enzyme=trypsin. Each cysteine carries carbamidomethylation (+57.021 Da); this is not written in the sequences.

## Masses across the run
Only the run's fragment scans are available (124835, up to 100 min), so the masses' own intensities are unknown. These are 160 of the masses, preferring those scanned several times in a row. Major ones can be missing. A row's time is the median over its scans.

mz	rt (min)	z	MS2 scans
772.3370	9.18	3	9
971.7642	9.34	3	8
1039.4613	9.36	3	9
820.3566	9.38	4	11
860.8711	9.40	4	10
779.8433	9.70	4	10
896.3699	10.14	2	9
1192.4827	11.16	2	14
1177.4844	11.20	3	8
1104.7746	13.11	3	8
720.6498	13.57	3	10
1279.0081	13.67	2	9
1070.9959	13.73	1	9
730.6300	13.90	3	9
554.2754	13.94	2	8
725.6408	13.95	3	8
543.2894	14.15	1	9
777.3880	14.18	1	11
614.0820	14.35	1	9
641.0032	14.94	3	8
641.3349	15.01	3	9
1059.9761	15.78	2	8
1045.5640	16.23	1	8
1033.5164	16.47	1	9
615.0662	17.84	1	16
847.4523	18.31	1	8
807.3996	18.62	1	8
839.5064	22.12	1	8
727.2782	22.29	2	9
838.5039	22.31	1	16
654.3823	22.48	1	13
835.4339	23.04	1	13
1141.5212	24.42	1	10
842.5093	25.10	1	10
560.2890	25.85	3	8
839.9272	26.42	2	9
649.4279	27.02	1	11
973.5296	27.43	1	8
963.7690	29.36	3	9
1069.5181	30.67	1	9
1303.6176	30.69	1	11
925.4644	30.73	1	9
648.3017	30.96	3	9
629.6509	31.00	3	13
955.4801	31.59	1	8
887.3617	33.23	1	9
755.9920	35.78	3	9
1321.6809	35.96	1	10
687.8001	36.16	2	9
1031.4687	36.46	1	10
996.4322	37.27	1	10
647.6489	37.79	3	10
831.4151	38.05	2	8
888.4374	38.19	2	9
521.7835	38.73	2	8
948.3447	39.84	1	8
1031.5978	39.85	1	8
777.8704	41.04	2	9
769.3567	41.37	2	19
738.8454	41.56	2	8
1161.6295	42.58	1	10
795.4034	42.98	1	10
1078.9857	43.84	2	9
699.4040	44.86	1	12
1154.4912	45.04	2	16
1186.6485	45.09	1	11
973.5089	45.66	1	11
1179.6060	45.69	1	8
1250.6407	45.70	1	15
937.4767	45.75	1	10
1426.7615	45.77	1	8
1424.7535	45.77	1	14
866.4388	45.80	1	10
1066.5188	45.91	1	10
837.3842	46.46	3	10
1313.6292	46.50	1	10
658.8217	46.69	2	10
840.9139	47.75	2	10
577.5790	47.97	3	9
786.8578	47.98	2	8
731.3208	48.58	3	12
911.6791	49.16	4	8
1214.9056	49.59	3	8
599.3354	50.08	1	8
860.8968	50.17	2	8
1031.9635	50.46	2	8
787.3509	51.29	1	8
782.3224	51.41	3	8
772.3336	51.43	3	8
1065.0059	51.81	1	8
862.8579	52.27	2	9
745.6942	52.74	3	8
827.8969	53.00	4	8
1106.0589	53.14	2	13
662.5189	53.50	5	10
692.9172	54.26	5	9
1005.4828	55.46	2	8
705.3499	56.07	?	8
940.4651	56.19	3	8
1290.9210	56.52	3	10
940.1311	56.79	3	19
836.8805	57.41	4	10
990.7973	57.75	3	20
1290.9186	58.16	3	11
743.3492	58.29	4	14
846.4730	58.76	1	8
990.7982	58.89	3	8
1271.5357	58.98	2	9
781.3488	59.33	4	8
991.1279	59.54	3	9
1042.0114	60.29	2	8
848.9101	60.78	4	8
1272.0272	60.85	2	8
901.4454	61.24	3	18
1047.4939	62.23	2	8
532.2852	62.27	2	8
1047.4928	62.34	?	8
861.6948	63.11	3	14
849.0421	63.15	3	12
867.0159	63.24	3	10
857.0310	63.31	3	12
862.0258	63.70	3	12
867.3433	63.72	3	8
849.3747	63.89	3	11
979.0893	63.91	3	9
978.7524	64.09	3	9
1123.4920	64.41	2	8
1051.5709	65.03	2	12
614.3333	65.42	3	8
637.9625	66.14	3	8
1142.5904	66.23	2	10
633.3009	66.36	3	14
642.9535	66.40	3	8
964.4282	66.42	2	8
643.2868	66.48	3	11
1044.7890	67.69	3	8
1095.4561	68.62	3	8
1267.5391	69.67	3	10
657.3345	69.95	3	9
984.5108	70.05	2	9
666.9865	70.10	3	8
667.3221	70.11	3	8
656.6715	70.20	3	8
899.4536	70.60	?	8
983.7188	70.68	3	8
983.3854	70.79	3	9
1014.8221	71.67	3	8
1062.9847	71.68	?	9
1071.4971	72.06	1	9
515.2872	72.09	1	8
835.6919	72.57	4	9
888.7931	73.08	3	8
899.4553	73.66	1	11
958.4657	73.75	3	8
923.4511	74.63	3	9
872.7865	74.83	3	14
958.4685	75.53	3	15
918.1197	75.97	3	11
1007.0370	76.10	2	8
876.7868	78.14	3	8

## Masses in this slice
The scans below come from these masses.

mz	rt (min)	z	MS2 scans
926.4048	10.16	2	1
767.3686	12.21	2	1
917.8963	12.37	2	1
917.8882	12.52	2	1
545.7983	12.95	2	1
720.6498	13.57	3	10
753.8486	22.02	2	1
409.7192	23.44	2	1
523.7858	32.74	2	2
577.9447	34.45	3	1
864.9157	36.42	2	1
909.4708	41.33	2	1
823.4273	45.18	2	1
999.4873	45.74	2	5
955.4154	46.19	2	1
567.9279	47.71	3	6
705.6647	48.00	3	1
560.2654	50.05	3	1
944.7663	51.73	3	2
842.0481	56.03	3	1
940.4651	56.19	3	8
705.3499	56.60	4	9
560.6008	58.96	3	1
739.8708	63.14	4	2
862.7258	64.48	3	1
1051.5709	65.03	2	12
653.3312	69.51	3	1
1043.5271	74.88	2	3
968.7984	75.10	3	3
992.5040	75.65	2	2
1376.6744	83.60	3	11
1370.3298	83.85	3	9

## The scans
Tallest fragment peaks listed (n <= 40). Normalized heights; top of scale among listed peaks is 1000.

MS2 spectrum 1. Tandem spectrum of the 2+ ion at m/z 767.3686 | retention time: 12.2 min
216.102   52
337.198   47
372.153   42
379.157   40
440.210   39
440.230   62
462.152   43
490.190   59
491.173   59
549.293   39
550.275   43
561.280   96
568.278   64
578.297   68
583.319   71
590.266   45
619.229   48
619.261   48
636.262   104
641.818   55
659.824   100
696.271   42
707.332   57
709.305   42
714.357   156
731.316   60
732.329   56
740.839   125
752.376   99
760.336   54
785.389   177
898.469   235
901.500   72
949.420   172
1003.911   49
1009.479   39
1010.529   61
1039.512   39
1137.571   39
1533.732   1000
Rank 1: SCRTMLAR[Deamidated]HNMR (20%); or SCRTMLARHN[Deamidated]MR (10%); or SCRTMLARHNMR with an M+1 precursor (5%)
Interpreted peaks (top candidate): 619.229 = b5-NH3, 636.262 = b5, 714.357 = y5, 732.329 = b6-NH3, 785.389 = y6, 898.469 = y7

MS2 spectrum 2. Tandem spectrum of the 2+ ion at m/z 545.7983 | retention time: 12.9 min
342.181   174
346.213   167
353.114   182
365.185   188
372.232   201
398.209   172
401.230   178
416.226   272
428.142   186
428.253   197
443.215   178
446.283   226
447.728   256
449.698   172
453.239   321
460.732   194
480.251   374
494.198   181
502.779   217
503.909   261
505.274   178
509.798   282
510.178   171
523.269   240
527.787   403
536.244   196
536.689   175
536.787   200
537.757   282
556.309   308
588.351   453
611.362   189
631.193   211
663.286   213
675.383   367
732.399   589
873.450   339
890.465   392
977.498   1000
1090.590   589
Rank 1: LSGTGSAGATIR (90%)
Interpreted peaks: 398.209 = b5-H2O, 480.251 = y11-H2O²⁺, 536.787 = prec-H2O²⁺, 588.351 = y6, 675.383 = y7, 732.399 = y8, 873.450 = y10-NH3, 890.465 = y10, 977.498 = y11, 1090.590 = prec

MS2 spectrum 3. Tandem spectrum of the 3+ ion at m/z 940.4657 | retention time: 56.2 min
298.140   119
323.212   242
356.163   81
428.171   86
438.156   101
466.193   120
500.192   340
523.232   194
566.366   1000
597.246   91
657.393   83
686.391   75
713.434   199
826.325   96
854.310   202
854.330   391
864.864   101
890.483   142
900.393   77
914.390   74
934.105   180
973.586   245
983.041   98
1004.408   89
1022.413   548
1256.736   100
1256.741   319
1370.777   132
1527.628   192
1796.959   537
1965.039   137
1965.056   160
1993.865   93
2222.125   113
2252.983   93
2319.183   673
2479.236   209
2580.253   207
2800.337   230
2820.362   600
Rank 1: unknown

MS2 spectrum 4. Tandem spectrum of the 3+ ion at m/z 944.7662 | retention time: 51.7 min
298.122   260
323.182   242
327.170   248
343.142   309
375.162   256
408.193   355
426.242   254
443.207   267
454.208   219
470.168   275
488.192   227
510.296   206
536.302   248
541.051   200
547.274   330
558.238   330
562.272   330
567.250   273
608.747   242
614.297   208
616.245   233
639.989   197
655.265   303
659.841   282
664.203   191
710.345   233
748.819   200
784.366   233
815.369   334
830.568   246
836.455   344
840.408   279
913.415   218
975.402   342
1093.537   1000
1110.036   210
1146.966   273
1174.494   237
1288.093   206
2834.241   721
Rank 1: CPVPCQ[Ammonia-loss]TQTVCVTGPAPCPTQTYVK (20%); or CPVPCQTQ[Ammonia-loss]TVCVTGPAPCPTQTYVK (20%)
These differ only in where the modification sits.
Interpreted peaks (top candidate): 327.170 = internal-PTQ, 454.208 = b4, 510.296 = y4, 547.274 = y9²⁺, 710.345 = y13²⁺, 836.455 = y7, 1093.537 = y9, 1110.036 = y20²⁺, 1288.093 = y23²⁺

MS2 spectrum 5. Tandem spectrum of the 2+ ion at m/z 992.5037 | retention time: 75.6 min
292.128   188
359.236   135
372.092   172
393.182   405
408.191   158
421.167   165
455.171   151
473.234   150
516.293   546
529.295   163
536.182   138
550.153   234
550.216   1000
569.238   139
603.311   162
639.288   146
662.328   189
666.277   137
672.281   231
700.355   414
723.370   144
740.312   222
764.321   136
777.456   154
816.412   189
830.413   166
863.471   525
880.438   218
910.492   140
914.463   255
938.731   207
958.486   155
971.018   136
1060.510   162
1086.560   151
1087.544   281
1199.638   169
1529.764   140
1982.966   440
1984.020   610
Rank 1: LNDLEEALQQAK[Formyl]EDLAR (35%)
Interpreted peaks: 359.236 = y3, 603.311 = y5, 700.355 = y12²⁺, 880.438 = b8-H2O, 958.486 = y8, 1086.560 = y9, 1199.638 = y10

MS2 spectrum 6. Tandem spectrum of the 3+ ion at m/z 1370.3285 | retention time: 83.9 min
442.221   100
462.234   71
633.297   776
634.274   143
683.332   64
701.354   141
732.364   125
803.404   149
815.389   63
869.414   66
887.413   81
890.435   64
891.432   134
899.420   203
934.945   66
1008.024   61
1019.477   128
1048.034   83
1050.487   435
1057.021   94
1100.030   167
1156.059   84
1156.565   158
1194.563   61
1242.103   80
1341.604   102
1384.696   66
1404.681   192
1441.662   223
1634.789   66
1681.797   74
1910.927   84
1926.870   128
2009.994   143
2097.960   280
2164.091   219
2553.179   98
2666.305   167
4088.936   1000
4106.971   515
Rank 1: unknown

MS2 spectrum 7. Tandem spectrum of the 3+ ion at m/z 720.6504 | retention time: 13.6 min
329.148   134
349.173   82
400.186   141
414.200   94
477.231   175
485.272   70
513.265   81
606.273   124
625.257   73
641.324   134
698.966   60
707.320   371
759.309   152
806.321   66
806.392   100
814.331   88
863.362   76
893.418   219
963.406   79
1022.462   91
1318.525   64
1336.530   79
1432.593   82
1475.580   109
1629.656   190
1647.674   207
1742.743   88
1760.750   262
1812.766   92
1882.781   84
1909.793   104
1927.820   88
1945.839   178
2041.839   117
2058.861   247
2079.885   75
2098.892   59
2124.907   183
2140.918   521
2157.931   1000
Rank 1: VDNALQSGNSQESVTEQDSK plus an aluminium ion in place of three protons (+23.958 Da), site not determined (90%)
Interpreted peaks: 329.148 = b3, 349.173 = y3, 400.186 = b4, 414.200 = internal-DNAL, 477.231 = y4, 485.272 = a5, 513.265 = b5, 606.273 = y5, 641.324 = b6, 707.320 = y6, 806.392 = y7, 893.418 = y8, 1336.530 = b13-H2O, 1432.593 = y13, 1629.656 = y15-H2O, 1647.674 = y15, 1742.743 = y16-H2O, 1760.750 = y16, 1909.793 = b18-NH3, 1927.820 = y18-H2O, 1945.839 = y18

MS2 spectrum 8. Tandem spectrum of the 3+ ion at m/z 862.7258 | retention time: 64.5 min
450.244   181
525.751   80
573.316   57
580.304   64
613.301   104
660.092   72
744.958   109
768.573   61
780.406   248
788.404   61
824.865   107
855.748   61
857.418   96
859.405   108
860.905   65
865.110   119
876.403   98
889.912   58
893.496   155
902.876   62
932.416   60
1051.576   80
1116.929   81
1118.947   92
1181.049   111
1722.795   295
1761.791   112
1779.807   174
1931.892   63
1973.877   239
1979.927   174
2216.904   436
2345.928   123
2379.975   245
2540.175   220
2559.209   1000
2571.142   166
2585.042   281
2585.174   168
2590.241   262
Rank 1: NVVDGQPFTNWYDN[Deamidated]GSNQVAFGR (30%); or NVVDGQPFTNWYDNGSN[Deamidated]QVAFGR (10%)
These differ only in where the modification sits.
Interpreted peaks (top candidate): 450.244 = y4, 525.751 = y10²⁺, 613.301 = b6, 857.418 = b8, 1973.877 = y17

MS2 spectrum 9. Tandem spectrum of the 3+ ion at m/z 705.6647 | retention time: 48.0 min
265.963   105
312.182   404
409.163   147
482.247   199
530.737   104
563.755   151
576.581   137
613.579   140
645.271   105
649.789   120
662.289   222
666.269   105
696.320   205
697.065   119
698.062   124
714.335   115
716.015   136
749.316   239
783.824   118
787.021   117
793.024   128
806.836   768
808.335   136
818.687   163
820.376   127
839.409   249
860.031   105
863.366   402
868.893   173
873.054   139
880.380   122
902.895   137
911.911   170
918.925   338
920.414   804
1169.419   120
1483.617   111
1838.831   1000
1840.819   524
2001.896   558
Rank 1: LYLLN[Deamidated]GNHETMNVMGDHR (90%)
Interpreted peaks: 312.182 = y2, 530.737 = y9²⁺, 696.320 = y6-H2O, 714.335 = y6, 749.316 = y13²⁺, 806.836 = y14²⁺, 863.366 = y15²⁺, 1838.831 = y16, 2001.896 = y17

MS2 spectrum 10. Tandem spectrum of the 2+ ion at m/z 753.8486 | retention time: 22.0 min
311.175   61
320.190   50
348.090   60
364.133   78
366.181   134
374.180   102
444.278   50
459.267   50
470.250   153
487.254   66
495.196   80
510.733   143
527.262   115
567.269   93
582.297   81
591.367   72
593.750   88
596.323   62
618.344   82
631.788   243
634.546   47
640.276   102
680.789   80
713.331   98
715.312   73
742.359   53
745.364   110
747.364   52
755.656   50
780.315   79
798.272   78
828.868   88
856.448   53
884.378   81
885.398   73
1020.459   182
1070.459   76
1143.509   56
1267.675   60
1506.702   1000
Rank 1: MIELHN[Deamidated]GEYSQGK (70%)
Interpreted peaks: 374.180 = b3, 459.267 = a4, 487.254 = b4, 510.733 = y9²⁺, 567.269 = y10²⁺, 582.297 = y5, 631.788 = y11²⁺, 680.789 = b12²⁺, 1020.459 = y9, 1070.459 = b9-H2O, 1506.702 = prec

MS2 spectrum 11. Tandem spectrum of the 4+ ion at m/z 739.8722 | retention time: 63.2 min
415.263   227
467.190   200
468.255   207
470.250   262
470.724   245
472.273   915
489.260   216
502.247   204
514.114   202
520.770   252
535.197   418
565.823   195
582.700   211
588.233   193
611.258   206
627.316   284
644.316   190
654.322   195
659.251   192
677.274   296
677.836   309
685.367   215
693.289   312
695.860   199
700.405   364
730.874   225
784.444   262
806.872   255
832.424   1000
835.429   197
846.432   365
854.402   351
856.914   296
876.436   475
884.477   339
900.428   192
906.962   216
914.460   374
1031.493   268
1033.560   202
Rank 1: unidentified

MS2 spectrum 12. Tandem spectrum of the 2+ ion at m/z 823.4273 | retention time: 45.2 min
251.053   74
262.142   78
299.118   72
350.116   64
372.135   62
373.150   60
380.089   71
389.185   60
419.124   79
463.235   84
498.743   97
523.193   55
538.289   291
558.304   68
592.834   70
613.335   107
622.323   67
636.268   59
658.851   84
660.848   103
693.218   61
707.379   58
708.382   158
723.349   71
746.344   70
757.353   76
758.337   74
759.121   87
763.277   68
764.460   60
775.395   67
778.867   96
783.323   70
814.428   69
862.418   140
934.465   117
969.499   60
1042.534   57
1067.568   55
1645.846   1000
Rank 1: TEVSNN[Deamidated]HVLIYLDK (55%); or TEVSN[Deamidated]NHVLIYLDK (30%)
These differ only in where the modification sits.
Interpreted peaks (top candidate): 262.142 = y2, 538.289 = y4, 558.304 = y9²⁺, 658.851 = y11²⁺, 708.382 = y12²⁺, 764.460 = y6, 783.323 = b7, 814.428 = prec-H2O²⁺, 1645.846 = prec

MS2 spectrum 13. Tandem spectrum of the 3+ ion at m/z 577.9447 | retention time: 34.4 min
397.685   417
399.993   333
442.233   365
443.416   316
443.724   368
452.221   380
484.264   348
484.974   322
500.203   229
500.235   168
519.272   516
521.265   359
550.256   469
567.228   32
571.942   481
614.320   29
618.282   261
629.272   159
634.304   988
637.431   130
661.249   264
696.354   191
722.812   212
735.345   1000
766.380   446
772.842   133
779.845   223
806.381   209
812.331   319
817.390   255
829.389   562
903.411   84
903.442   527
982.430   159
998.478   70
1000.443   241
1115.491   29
Rank 1: SLHFQTDPATDCALR (90%)
Interpreted peaks: 452.221 = y8²⁺, 519.272 = y4, 571.942 = prec-H2O³⁺, 634.304 = y5, 696.354 = b6-H2O, 722.812 = b13²⁺, 735.345 = y6, 806.381 = y7, 829.389 = b7, 903.442 = y8, 1000.443 = y9-H2O

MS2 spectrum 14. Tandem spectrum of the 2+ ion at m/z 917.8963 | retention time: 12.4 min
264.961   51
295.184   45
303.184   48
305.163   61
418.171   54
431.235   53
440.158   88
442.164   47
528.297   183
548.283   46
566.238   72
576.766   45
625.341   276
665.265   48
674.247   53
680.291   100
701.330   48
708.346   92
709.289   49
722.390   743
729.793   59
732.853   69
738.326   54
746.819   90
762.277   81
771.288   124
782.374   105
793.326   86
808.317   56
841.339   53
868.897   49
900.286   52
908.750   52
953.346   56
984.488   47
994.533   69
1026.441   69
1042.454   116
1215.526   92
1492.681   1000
Rank 1: [Gln->pyro-Glu]-QCAPPQQCCPPPQQR (99%)
Interpreted peaks: 431.235 = y3, 440.158 = b4, 528.297 = y4, 548.283 = internal-PPPQQ, 625.341 = y5, 665.265 = b6, 722.390 = y6, 738.326 = y12-NH3²⁺, 771.288 = internal-PPQQCC, 782.374 = y13²⁺, 793.326 = b7, 953.346 = b8, 1042.454 = y8, 1492.681 = y12

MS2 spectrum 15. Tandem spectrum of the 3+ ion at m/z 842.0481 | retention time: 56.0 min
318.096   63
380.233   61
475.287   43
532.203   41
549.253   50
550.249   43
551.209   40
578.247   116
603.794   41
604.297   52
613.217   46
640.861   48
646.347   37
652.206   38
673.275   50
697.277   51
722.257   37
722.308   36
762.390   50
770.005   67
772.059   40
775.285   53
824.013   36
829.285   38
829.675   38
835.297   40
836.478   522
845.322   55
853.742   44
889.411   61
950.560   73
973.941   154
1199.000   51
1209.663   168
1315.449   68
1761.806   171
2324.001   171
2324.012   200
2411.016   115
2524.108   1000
Rank 1: ISDDFGECCCAPYLPGGLHSIR (90%)
Interpreted peaks: 318.096 = internal-SDD, 475.287 = y9²⁺, 550.249 = a5, 578.247 = b5, 640.861 = y12²⁺, 836.478 = y8, 973.941 = y17²⁺, 1315.449 = b11, 2324.001 = y20, 2411.016 = y21, 2524.108 = prec

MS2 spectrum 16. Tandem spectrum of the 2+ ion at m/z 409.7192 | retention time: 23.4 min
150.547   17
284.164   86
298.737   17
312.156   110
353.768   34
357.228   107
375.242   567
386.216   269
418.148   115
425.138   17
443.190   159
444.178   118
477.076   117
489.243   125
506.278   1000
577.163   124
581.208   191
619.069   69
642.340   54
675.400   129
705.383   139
Rank 1: unidentified

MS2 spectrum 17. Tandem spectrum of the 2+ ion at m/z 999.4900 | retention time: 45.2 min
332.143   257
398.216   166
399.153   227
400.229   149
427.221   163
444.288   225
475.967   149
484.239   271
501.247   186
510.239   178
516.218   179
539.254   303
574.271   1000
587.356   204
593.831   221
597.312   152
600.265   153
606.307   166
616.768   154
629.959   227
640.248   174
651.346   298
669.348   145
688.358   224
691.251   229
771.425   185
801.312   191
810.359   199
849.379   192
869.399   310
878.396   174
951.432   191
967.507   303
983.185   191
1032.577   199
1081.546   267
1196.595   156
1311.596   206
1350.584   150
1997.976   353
Rank 1: no confident match

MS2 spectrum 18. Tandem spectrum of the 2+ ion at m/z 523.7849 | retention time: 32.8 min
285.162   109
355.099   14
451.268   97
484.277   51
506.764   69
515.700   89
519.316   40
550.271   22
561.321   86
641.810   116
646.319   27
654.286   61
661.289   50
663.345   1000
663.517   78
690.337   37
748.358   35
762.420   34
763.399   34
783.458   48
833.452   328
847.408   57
Rank 1: no reliable match

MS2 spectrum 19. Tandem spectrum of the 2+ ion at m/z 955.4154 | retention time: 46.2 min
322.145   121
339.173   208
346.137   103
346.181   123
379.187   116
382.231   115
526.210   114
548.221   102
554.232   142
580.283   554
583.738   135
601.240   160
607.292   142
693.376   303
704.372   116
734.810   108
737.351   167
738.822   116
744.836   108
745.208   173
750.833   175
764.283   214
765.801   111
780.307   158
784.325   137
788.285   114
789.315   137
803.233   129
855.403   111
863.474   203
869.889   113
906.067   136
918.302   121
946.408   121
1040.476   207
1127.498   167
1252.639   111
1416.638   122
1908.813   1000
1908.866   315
Rank 1: SSFGGGSGFSGGGFGGGGFGGGR (60%)
Interpreted peaks: 322.145 = b3, 346.181 = y4, 607.292 = y7, 784.325 = b9, 946.408 = prec-H2O²⁺

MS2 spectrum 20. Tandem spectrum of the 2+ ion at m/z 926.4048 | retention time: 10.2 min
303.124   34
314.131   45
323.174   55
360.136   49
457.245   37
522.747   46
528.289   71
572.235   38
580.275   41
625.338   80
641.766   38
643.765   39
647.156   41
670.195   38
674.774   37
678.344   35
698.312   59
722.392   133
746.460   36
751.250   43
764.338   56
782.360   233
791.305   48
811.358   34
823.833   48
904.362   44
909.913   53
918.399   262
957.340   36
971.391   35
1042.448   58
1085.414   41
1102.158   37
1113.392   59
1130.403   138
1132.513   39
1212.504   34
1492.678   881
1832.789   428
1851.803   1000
Relative to scan 14, this peptide measures about 17.02 Da heavier. The peaks in common include scan 14's y4, y5, y6, y8, y12 and y13²⁺.
Rank 1: QCAPPQQCCPPPQQR (99%)
Interpreted peaks: 360.136 = b3, 528.289 = y4, 625.338 = y5, 698.312 = y11²⁺, 722.392 = y6, 782.360 = y13²⁺, 1042.448 = y8, 1113.392 = b9-NH3, 1130.403 = b9, 1492.678 = y12, 1851.803 = prec

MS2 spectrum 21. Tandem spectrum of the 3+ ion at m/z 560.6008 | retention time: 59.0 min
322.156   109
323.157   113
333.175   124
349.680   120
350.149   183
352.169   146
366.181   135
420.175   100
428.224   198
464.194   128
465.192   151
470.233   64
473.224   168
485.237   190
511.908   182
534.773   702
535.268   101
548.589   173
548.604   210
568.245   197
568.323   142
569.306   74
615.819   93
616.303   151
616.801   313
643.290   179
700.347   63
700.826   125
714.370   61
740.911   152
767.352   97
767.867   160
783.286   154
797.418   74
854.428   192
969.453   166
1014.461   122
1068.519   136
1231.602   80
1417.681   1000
Rank 1: FNWYVDGVEVHN[Deamidated]AK with an M+1 precursor (75%); or FN[Deamidated]WYVDGVEVHN[Deamidated]AK (10%)
The extra dalton could be deamidation or an isotope peak.
Interpreted peaks (top candidate): 322.156 = internal-WY-CO, 333.175 = y3, 349.680 = y6²⁺, 350.149 = internal-WY, 366.181 = internal-EVH, 464.194 = internal-NWY, 470.233 = y4, 485.237 = y9²⁺, 534.773 = y10²⁺, 569.306 = y5, 616.303 = y11²⁺, 616.801 = y11²⁺ 13C, 700.347 = y12-H2O²⁺, 700.826 = y12-NH3²⁺, 797.418 = y7, 854.428 = y8, 969.453 = y9, 1068.519 = y10, 1231.602 = y11, 1417.681 = y12

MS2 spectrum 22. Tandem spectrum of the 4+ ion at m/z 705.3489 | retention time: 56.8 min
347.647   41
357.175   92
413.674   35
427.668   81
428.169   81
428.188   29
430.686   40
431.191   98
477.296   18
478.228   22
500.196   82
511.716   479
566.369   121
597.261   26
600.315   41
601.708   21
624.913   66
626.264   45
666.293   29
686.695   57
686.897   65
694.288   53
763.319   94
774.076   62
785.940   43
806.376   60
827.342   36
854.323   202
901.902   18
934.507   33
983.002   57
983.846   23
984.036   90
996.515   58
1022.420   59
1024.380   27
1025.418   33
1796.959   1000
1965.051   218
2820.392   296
Rank 1: DFDHHDSPALEVFTEQPPSPLPKSK (40%)
Interpreted peaks: 854.323 = b7, 934.507 = y17²⁺, 1796.959 = y16, 1965.051 = y18

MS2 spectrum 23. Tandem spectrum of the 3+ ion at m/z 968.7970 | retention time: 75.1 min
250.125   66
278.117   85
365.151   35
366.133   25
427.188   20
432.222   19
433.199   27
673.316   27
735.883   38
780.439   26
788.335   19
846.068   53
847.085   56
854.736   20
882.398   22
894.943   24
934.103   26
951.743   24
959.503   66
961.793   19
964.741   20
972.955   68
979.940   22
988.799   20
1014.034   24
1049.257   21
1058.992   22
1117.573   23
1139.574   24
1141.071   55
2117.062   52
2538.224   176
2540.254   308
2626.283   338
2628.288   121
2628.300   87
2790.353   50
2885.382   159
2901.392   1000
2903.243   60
Rank 1: NYSPYYNTIDDLKDQ[Deamidated]IVDLTVGNN[Deamidated]K (15%); or NYSPYYN[Deamidated]TIDDLKDQIVDLTVGNN[Deamidated]K (15%); or NYSPYYNTIDDLKDQ[Deamidated]IVDLTVGN[Deamidated]NK (10%); or NYSPYYN[Deamidated]TIDDLKDQIVDLTVGN[Deamidated]NK (10%)
These differ only in where the modification sits.
Interpreted peaks (top candidate): 250.125 = a2, 278.117 = b2, 365.151 = b3, 433.199 = y4, 788.335 = b6, 894.943 = y16²⁺, 972.955 = b16²⁺, 2117.062 = y19, 2540.254 = y22, 2626.283 = b23-NH3, 2790.353 = y24

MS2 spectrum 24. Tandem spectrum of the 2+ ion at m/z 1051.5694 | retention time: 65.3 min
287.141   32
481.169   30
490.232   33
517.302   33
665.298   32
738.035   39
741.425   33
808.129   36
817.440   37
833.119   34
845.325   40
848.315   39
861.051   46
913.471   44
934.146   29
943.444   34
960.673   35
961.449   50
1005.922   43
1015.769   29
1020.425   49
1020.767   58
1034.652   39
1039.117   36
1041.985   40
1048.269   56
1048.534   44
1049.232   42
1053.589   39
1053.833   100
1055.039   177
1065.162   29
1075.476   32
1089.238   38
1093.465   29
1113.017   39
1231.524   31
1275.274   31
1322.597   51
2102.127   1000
Rank 1: unidentified

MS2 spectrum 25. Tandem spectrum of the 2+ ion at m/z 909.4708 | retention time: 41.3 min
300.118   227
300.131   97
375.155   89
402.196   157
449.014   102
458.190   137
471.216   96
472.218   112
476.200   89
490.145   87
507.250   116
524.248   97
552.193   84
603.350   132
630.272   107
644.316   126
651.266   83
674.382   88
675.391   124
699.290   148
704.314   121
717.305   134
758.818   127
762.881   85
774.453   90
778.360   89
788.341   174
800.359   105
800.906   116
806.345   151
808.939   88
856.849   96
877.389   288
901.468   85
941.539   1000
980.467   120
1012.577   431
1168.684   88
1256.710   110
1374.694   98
Rank 1: TSEASSSGVAPAVAVDTLR (90%)
Interpreted peaks: 300.118 = b3-H2O, 458.190 = b5-H2O, 476.200 = b5, 603.350 = y5, 674.382 = y6, 778.360 = a9, 788.341 = b9-H2O, 806.345 = b9, 877.389 = b10, 941.539 = y9, 1012.577 = y10, 1168.684 = y12

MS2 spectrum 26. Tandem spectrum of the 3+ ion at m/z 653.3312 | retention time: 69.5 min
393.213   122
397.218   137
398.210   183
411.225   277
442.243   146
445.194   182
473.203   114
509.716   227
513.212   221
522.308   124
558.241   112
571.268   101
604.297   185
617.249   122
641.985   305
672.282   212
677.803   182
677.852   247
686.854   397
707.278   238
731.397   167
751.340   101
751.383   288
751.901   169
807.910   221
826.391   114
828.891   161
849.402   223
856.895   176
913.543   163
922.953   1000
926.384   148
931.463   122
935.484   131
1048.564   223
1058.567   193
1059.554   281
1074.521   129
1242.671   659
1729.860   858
Rank 1: LN[Deamidated]DLEEALQQ[Deamidated]AKEDLAR (40%); or LN[Deamidated]DLEEALQ[Deamidated]QAKEDLAR (40%)
These differ only in where the modification sits.
Interpreted peaks (top candidate): 393.213 = y7-NH3²⁺, 677.852 = y12-H2O²⁺, 686.854 = y12²⁺, 731.397 = y6, 751.383 = y13²⁺, 807.910 = y14²⁺, 922.953 = y16²⁺, 1059.554 = y9, 1729.860 = y15

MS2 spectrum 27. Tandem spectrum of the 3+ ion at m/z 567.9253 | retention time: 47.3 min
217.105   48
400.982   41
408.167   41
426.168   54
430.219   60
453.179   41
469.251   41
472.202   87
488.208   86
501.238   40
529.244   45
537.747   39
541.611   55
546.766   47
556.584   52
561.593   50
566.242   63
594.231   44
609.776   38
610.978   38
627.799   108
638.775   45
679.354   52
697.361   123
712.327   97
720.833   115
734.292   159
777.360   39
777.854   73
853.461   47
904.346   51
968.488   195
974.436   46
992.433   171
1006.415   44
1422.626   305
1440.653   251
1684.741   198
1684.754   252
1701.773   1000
Rank 1: FNWYVDGVEVHNAK with an aluminium ion in place of three protons (+23.958 Da) (unlocalised) (90%)
Interpreted peaks: 469.251 = y4, 488.208 = y9-NH3²⁺, 537.747 = y10-NH3²⁺, 594.231 = b4-NH3, 627.799 = y11²⁺, 679.354 = y6-H2O, 697.361 = y6, 712.327 = y12-NH3²⁺, 720.833 = y12²⁺, 734.292 = b12-NH3²⁺, 777.854 = y13²⁺, 853.461 = y8, 974.436 = y9-H2O, 992.433 = y9, 1422.626 = y12-H2O, 1440.653 = y12, 1701.773 = prec

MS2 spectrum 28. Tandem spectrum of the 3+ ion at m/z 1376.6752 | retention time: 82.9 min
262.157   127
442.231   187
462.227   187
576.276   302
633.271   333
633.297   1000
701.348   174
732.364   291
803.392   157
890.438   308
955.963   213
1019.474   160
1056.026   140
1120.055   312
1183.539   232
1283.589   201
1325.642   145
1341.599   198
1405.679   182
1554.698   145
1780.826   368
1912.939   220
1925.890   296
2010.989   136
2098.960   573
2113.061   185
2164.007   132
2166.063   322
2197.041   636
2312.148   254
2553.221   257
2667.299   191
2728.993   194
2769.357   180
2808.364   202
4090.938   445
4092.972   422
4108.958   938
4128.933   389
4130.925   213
Rank 1: VN[Deamidated]STTEAN[Deamidated]IHLKDGSSVNTAKAQPAQEVAAVDFESNNIR (15%); or RHTTSTLSAHVSANAGGGGGGPGSVMSMRTVGGGAGSM[Oxidation]SVGVVGR (15%); or VN[Deamidated]STTEANIHLKDGSSVN[Deamidated]TAKAQPAQEVAAVDFESNNIR (10%); or VN[Deamidated]STTEANIHLKDGSSVNTAKAQPAQEVAAVDFESNNIR with an M+1 precursor (10%)
Interpreted peaks (top candidate): 633.271 = b6, 732.364 = y6

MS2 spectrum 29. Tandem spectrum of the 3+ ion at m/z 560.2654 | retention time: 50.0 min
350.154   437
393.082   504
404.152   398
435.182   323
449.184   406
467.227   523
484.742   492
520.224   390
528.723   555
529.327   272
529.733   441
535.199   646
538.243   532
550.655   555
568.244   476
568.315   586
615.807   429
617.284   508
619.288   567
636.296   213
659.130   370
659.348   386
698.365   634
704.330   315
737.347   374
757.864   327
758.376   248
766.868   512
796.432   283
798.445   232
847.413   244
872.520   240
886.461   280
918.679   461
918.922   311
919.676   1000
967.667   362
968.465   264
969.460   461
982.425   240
Rank 1: FN[Deamidated]WYVDGVEVHNAK (40%)
Interpreted peaks: 449.184 = b3, 484.742 = y9²⁺, 568.315 = y5, 615.807 = y11²⁺, 757.864 = y13-NH3²⁺, 796.432 = y7, 968.465 = y9, 982.425 = b8

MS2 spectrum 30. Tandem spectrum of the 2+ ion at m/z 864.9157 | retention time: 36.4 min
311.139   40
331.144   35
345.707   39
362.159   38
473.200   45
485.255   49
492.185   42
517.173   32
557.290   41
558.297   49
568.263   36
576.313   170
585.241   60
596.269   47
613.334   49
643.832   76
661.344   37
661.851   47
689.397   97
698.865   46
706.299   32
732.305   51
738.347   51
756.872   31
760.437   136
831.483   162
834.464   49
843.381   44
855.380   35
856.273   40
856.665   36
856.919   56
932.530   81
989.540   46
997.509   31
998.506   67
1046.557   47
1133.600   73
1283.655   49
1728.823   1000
Rank 1: unassigned

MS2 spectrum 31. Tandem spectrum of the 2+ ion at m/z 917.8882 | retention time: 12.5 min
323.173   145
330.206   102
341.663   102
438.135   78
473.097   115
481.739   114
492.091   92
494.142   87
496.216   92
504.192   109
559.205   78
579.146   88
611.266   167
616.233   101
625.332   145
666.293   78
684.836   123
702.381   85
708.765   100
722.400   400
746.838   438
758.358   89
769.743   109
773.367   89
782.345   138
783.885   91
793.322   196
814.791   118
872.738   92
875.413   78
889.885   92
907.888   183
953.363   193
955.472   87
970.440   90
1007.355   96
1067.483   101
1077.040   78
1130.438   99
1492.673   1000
The same precursor as scan 14 and at about the same time. The peaks in common include that scan's b7, b8, y5, y6 and y12.
Rank 1: [Gln->pyro-Glu]-QCAPPQQCCPPPQQR (90%)
Interpreted peaks: 625.332 = y5, 722.400 = y6, 746.838 = y12²⁺, 793.322 = b7, 953.363 = b8, 1492.673 = y12

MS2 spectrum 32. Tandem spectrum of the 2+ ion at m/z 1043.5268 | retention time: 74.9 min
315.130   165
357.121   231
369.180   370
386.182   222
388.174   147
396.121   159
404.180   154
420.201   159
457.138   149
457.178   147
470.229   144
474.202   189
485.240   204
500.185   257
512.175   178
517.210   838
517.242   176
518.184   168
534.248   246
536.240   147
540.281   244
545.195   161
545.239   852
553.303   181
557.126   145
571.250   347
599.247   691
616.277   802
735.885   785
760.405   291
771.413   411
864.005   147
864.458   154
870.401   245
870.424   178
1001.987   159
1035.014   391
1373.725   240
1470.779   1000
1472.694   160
Rank 1: VEMNAAPGVDLTQLLNNMR (90%)
Interpreted peaks: 369.180 = internal-PGVD, 420.201 = y3, 457.178 = b4-NH3, 474.202 = b4, 517.210 = y4-NH3, 517.242 = a5, 534.248 = y4, 545.239 = b5, 599.247 = b6-NH3, 616.277 = b6, 735.885 = y13²⁺, 760.405 = y6, 771.413 = y14²⁺, 1035.014 = prec-NH3²⁺, 1373.725 = y12, 1470.779 = y13

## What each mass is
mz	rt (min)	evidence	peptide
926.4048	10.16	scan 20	QCAPPQQCCPPPQQR
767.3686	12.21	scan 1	SCRTMLAR[Deamidated]HNMR (only a guess)
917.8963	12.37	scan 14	[Gln->pyro-Glu]-QCAPPQQCCPPPQQR
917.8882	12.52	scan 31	[Gln->pyro-Glu]-QCAPPQQCCPPPQQR
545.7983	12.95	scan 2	LSGTGSAGATIR
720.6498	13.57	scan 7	VDNALQSGNSQESVTEQDSK with an aluminium ion in place of three protons (+23.958 Da) (unlocalised)
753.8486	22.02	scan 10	MIELHN[Deamidated]GEYSQGK (uncertain)
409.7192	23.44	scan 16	not assigned
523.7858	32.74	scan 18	not assigned
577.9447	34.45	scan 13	SLHFQTDPATDCALR
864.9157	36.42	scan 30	not assigned
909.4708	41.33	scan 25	TSEASSSGVAPAVAVDTLR
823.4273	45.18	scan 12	TEVSNN[Deamidated]HVLIYLDK (site uncertain)
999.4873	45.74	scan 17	not assigned
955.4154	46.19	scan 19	SSFGGGSGFSGGGFGGGGFGGGR (uncertain)
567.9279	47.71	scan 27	FNWYVDGVEVHNAK with an aluminium ion in place of three protons (+23.958 Da); the site is not settled
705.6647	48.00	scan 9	LYLLN[Deamidated]GNHETMNVMGDHR
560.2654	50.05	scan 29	FN[Deamidated]WYVDGVEVHNAK (only a guess)
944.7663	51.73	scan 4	CPVPCQ[Ammonia-loss]TQTVCVTGPAPCPTQTYVK (only a guess)
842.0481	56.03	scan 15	ISDDFGECCCAPYLPGGLHSIR
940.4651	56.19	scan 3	not assigned
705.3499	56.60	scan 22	DFDHHDSPALEVFTEQPPSPLPKSK (only a guess)
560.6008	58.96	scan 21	FNWYVDGVEVHN[Deamidated]AK with an M+1 precursor (uncertain)
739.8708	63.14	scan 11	not assigned
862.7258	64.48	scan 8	NVVDGQPFTNWYDN[Deamidated]GSNQVAFGR (only a guess)
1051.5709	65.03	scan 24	not assigned
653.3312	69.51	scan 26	LN[Deamidated]DLEEALQQ[Deamidated]AKEDLAR (only a guess)
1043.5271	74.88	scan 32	VEMNAAPGVDLTQLLNNMR
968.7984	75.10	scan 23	NYSPYYNTIDDLKDQ[Deamidated]IVDLTVGNN[Deamidated]K (only a guess)
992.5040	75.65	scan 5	LNDLEEALQQAK[Formyl]EDLAR (only a guess)
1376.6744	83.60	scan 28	VN[Deamidated]STTEAN[Deamidated]IHLKDGSSVNTAKAQPAQEVAAVDFESNNIR (only a guess)
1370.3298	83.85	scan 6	not assigned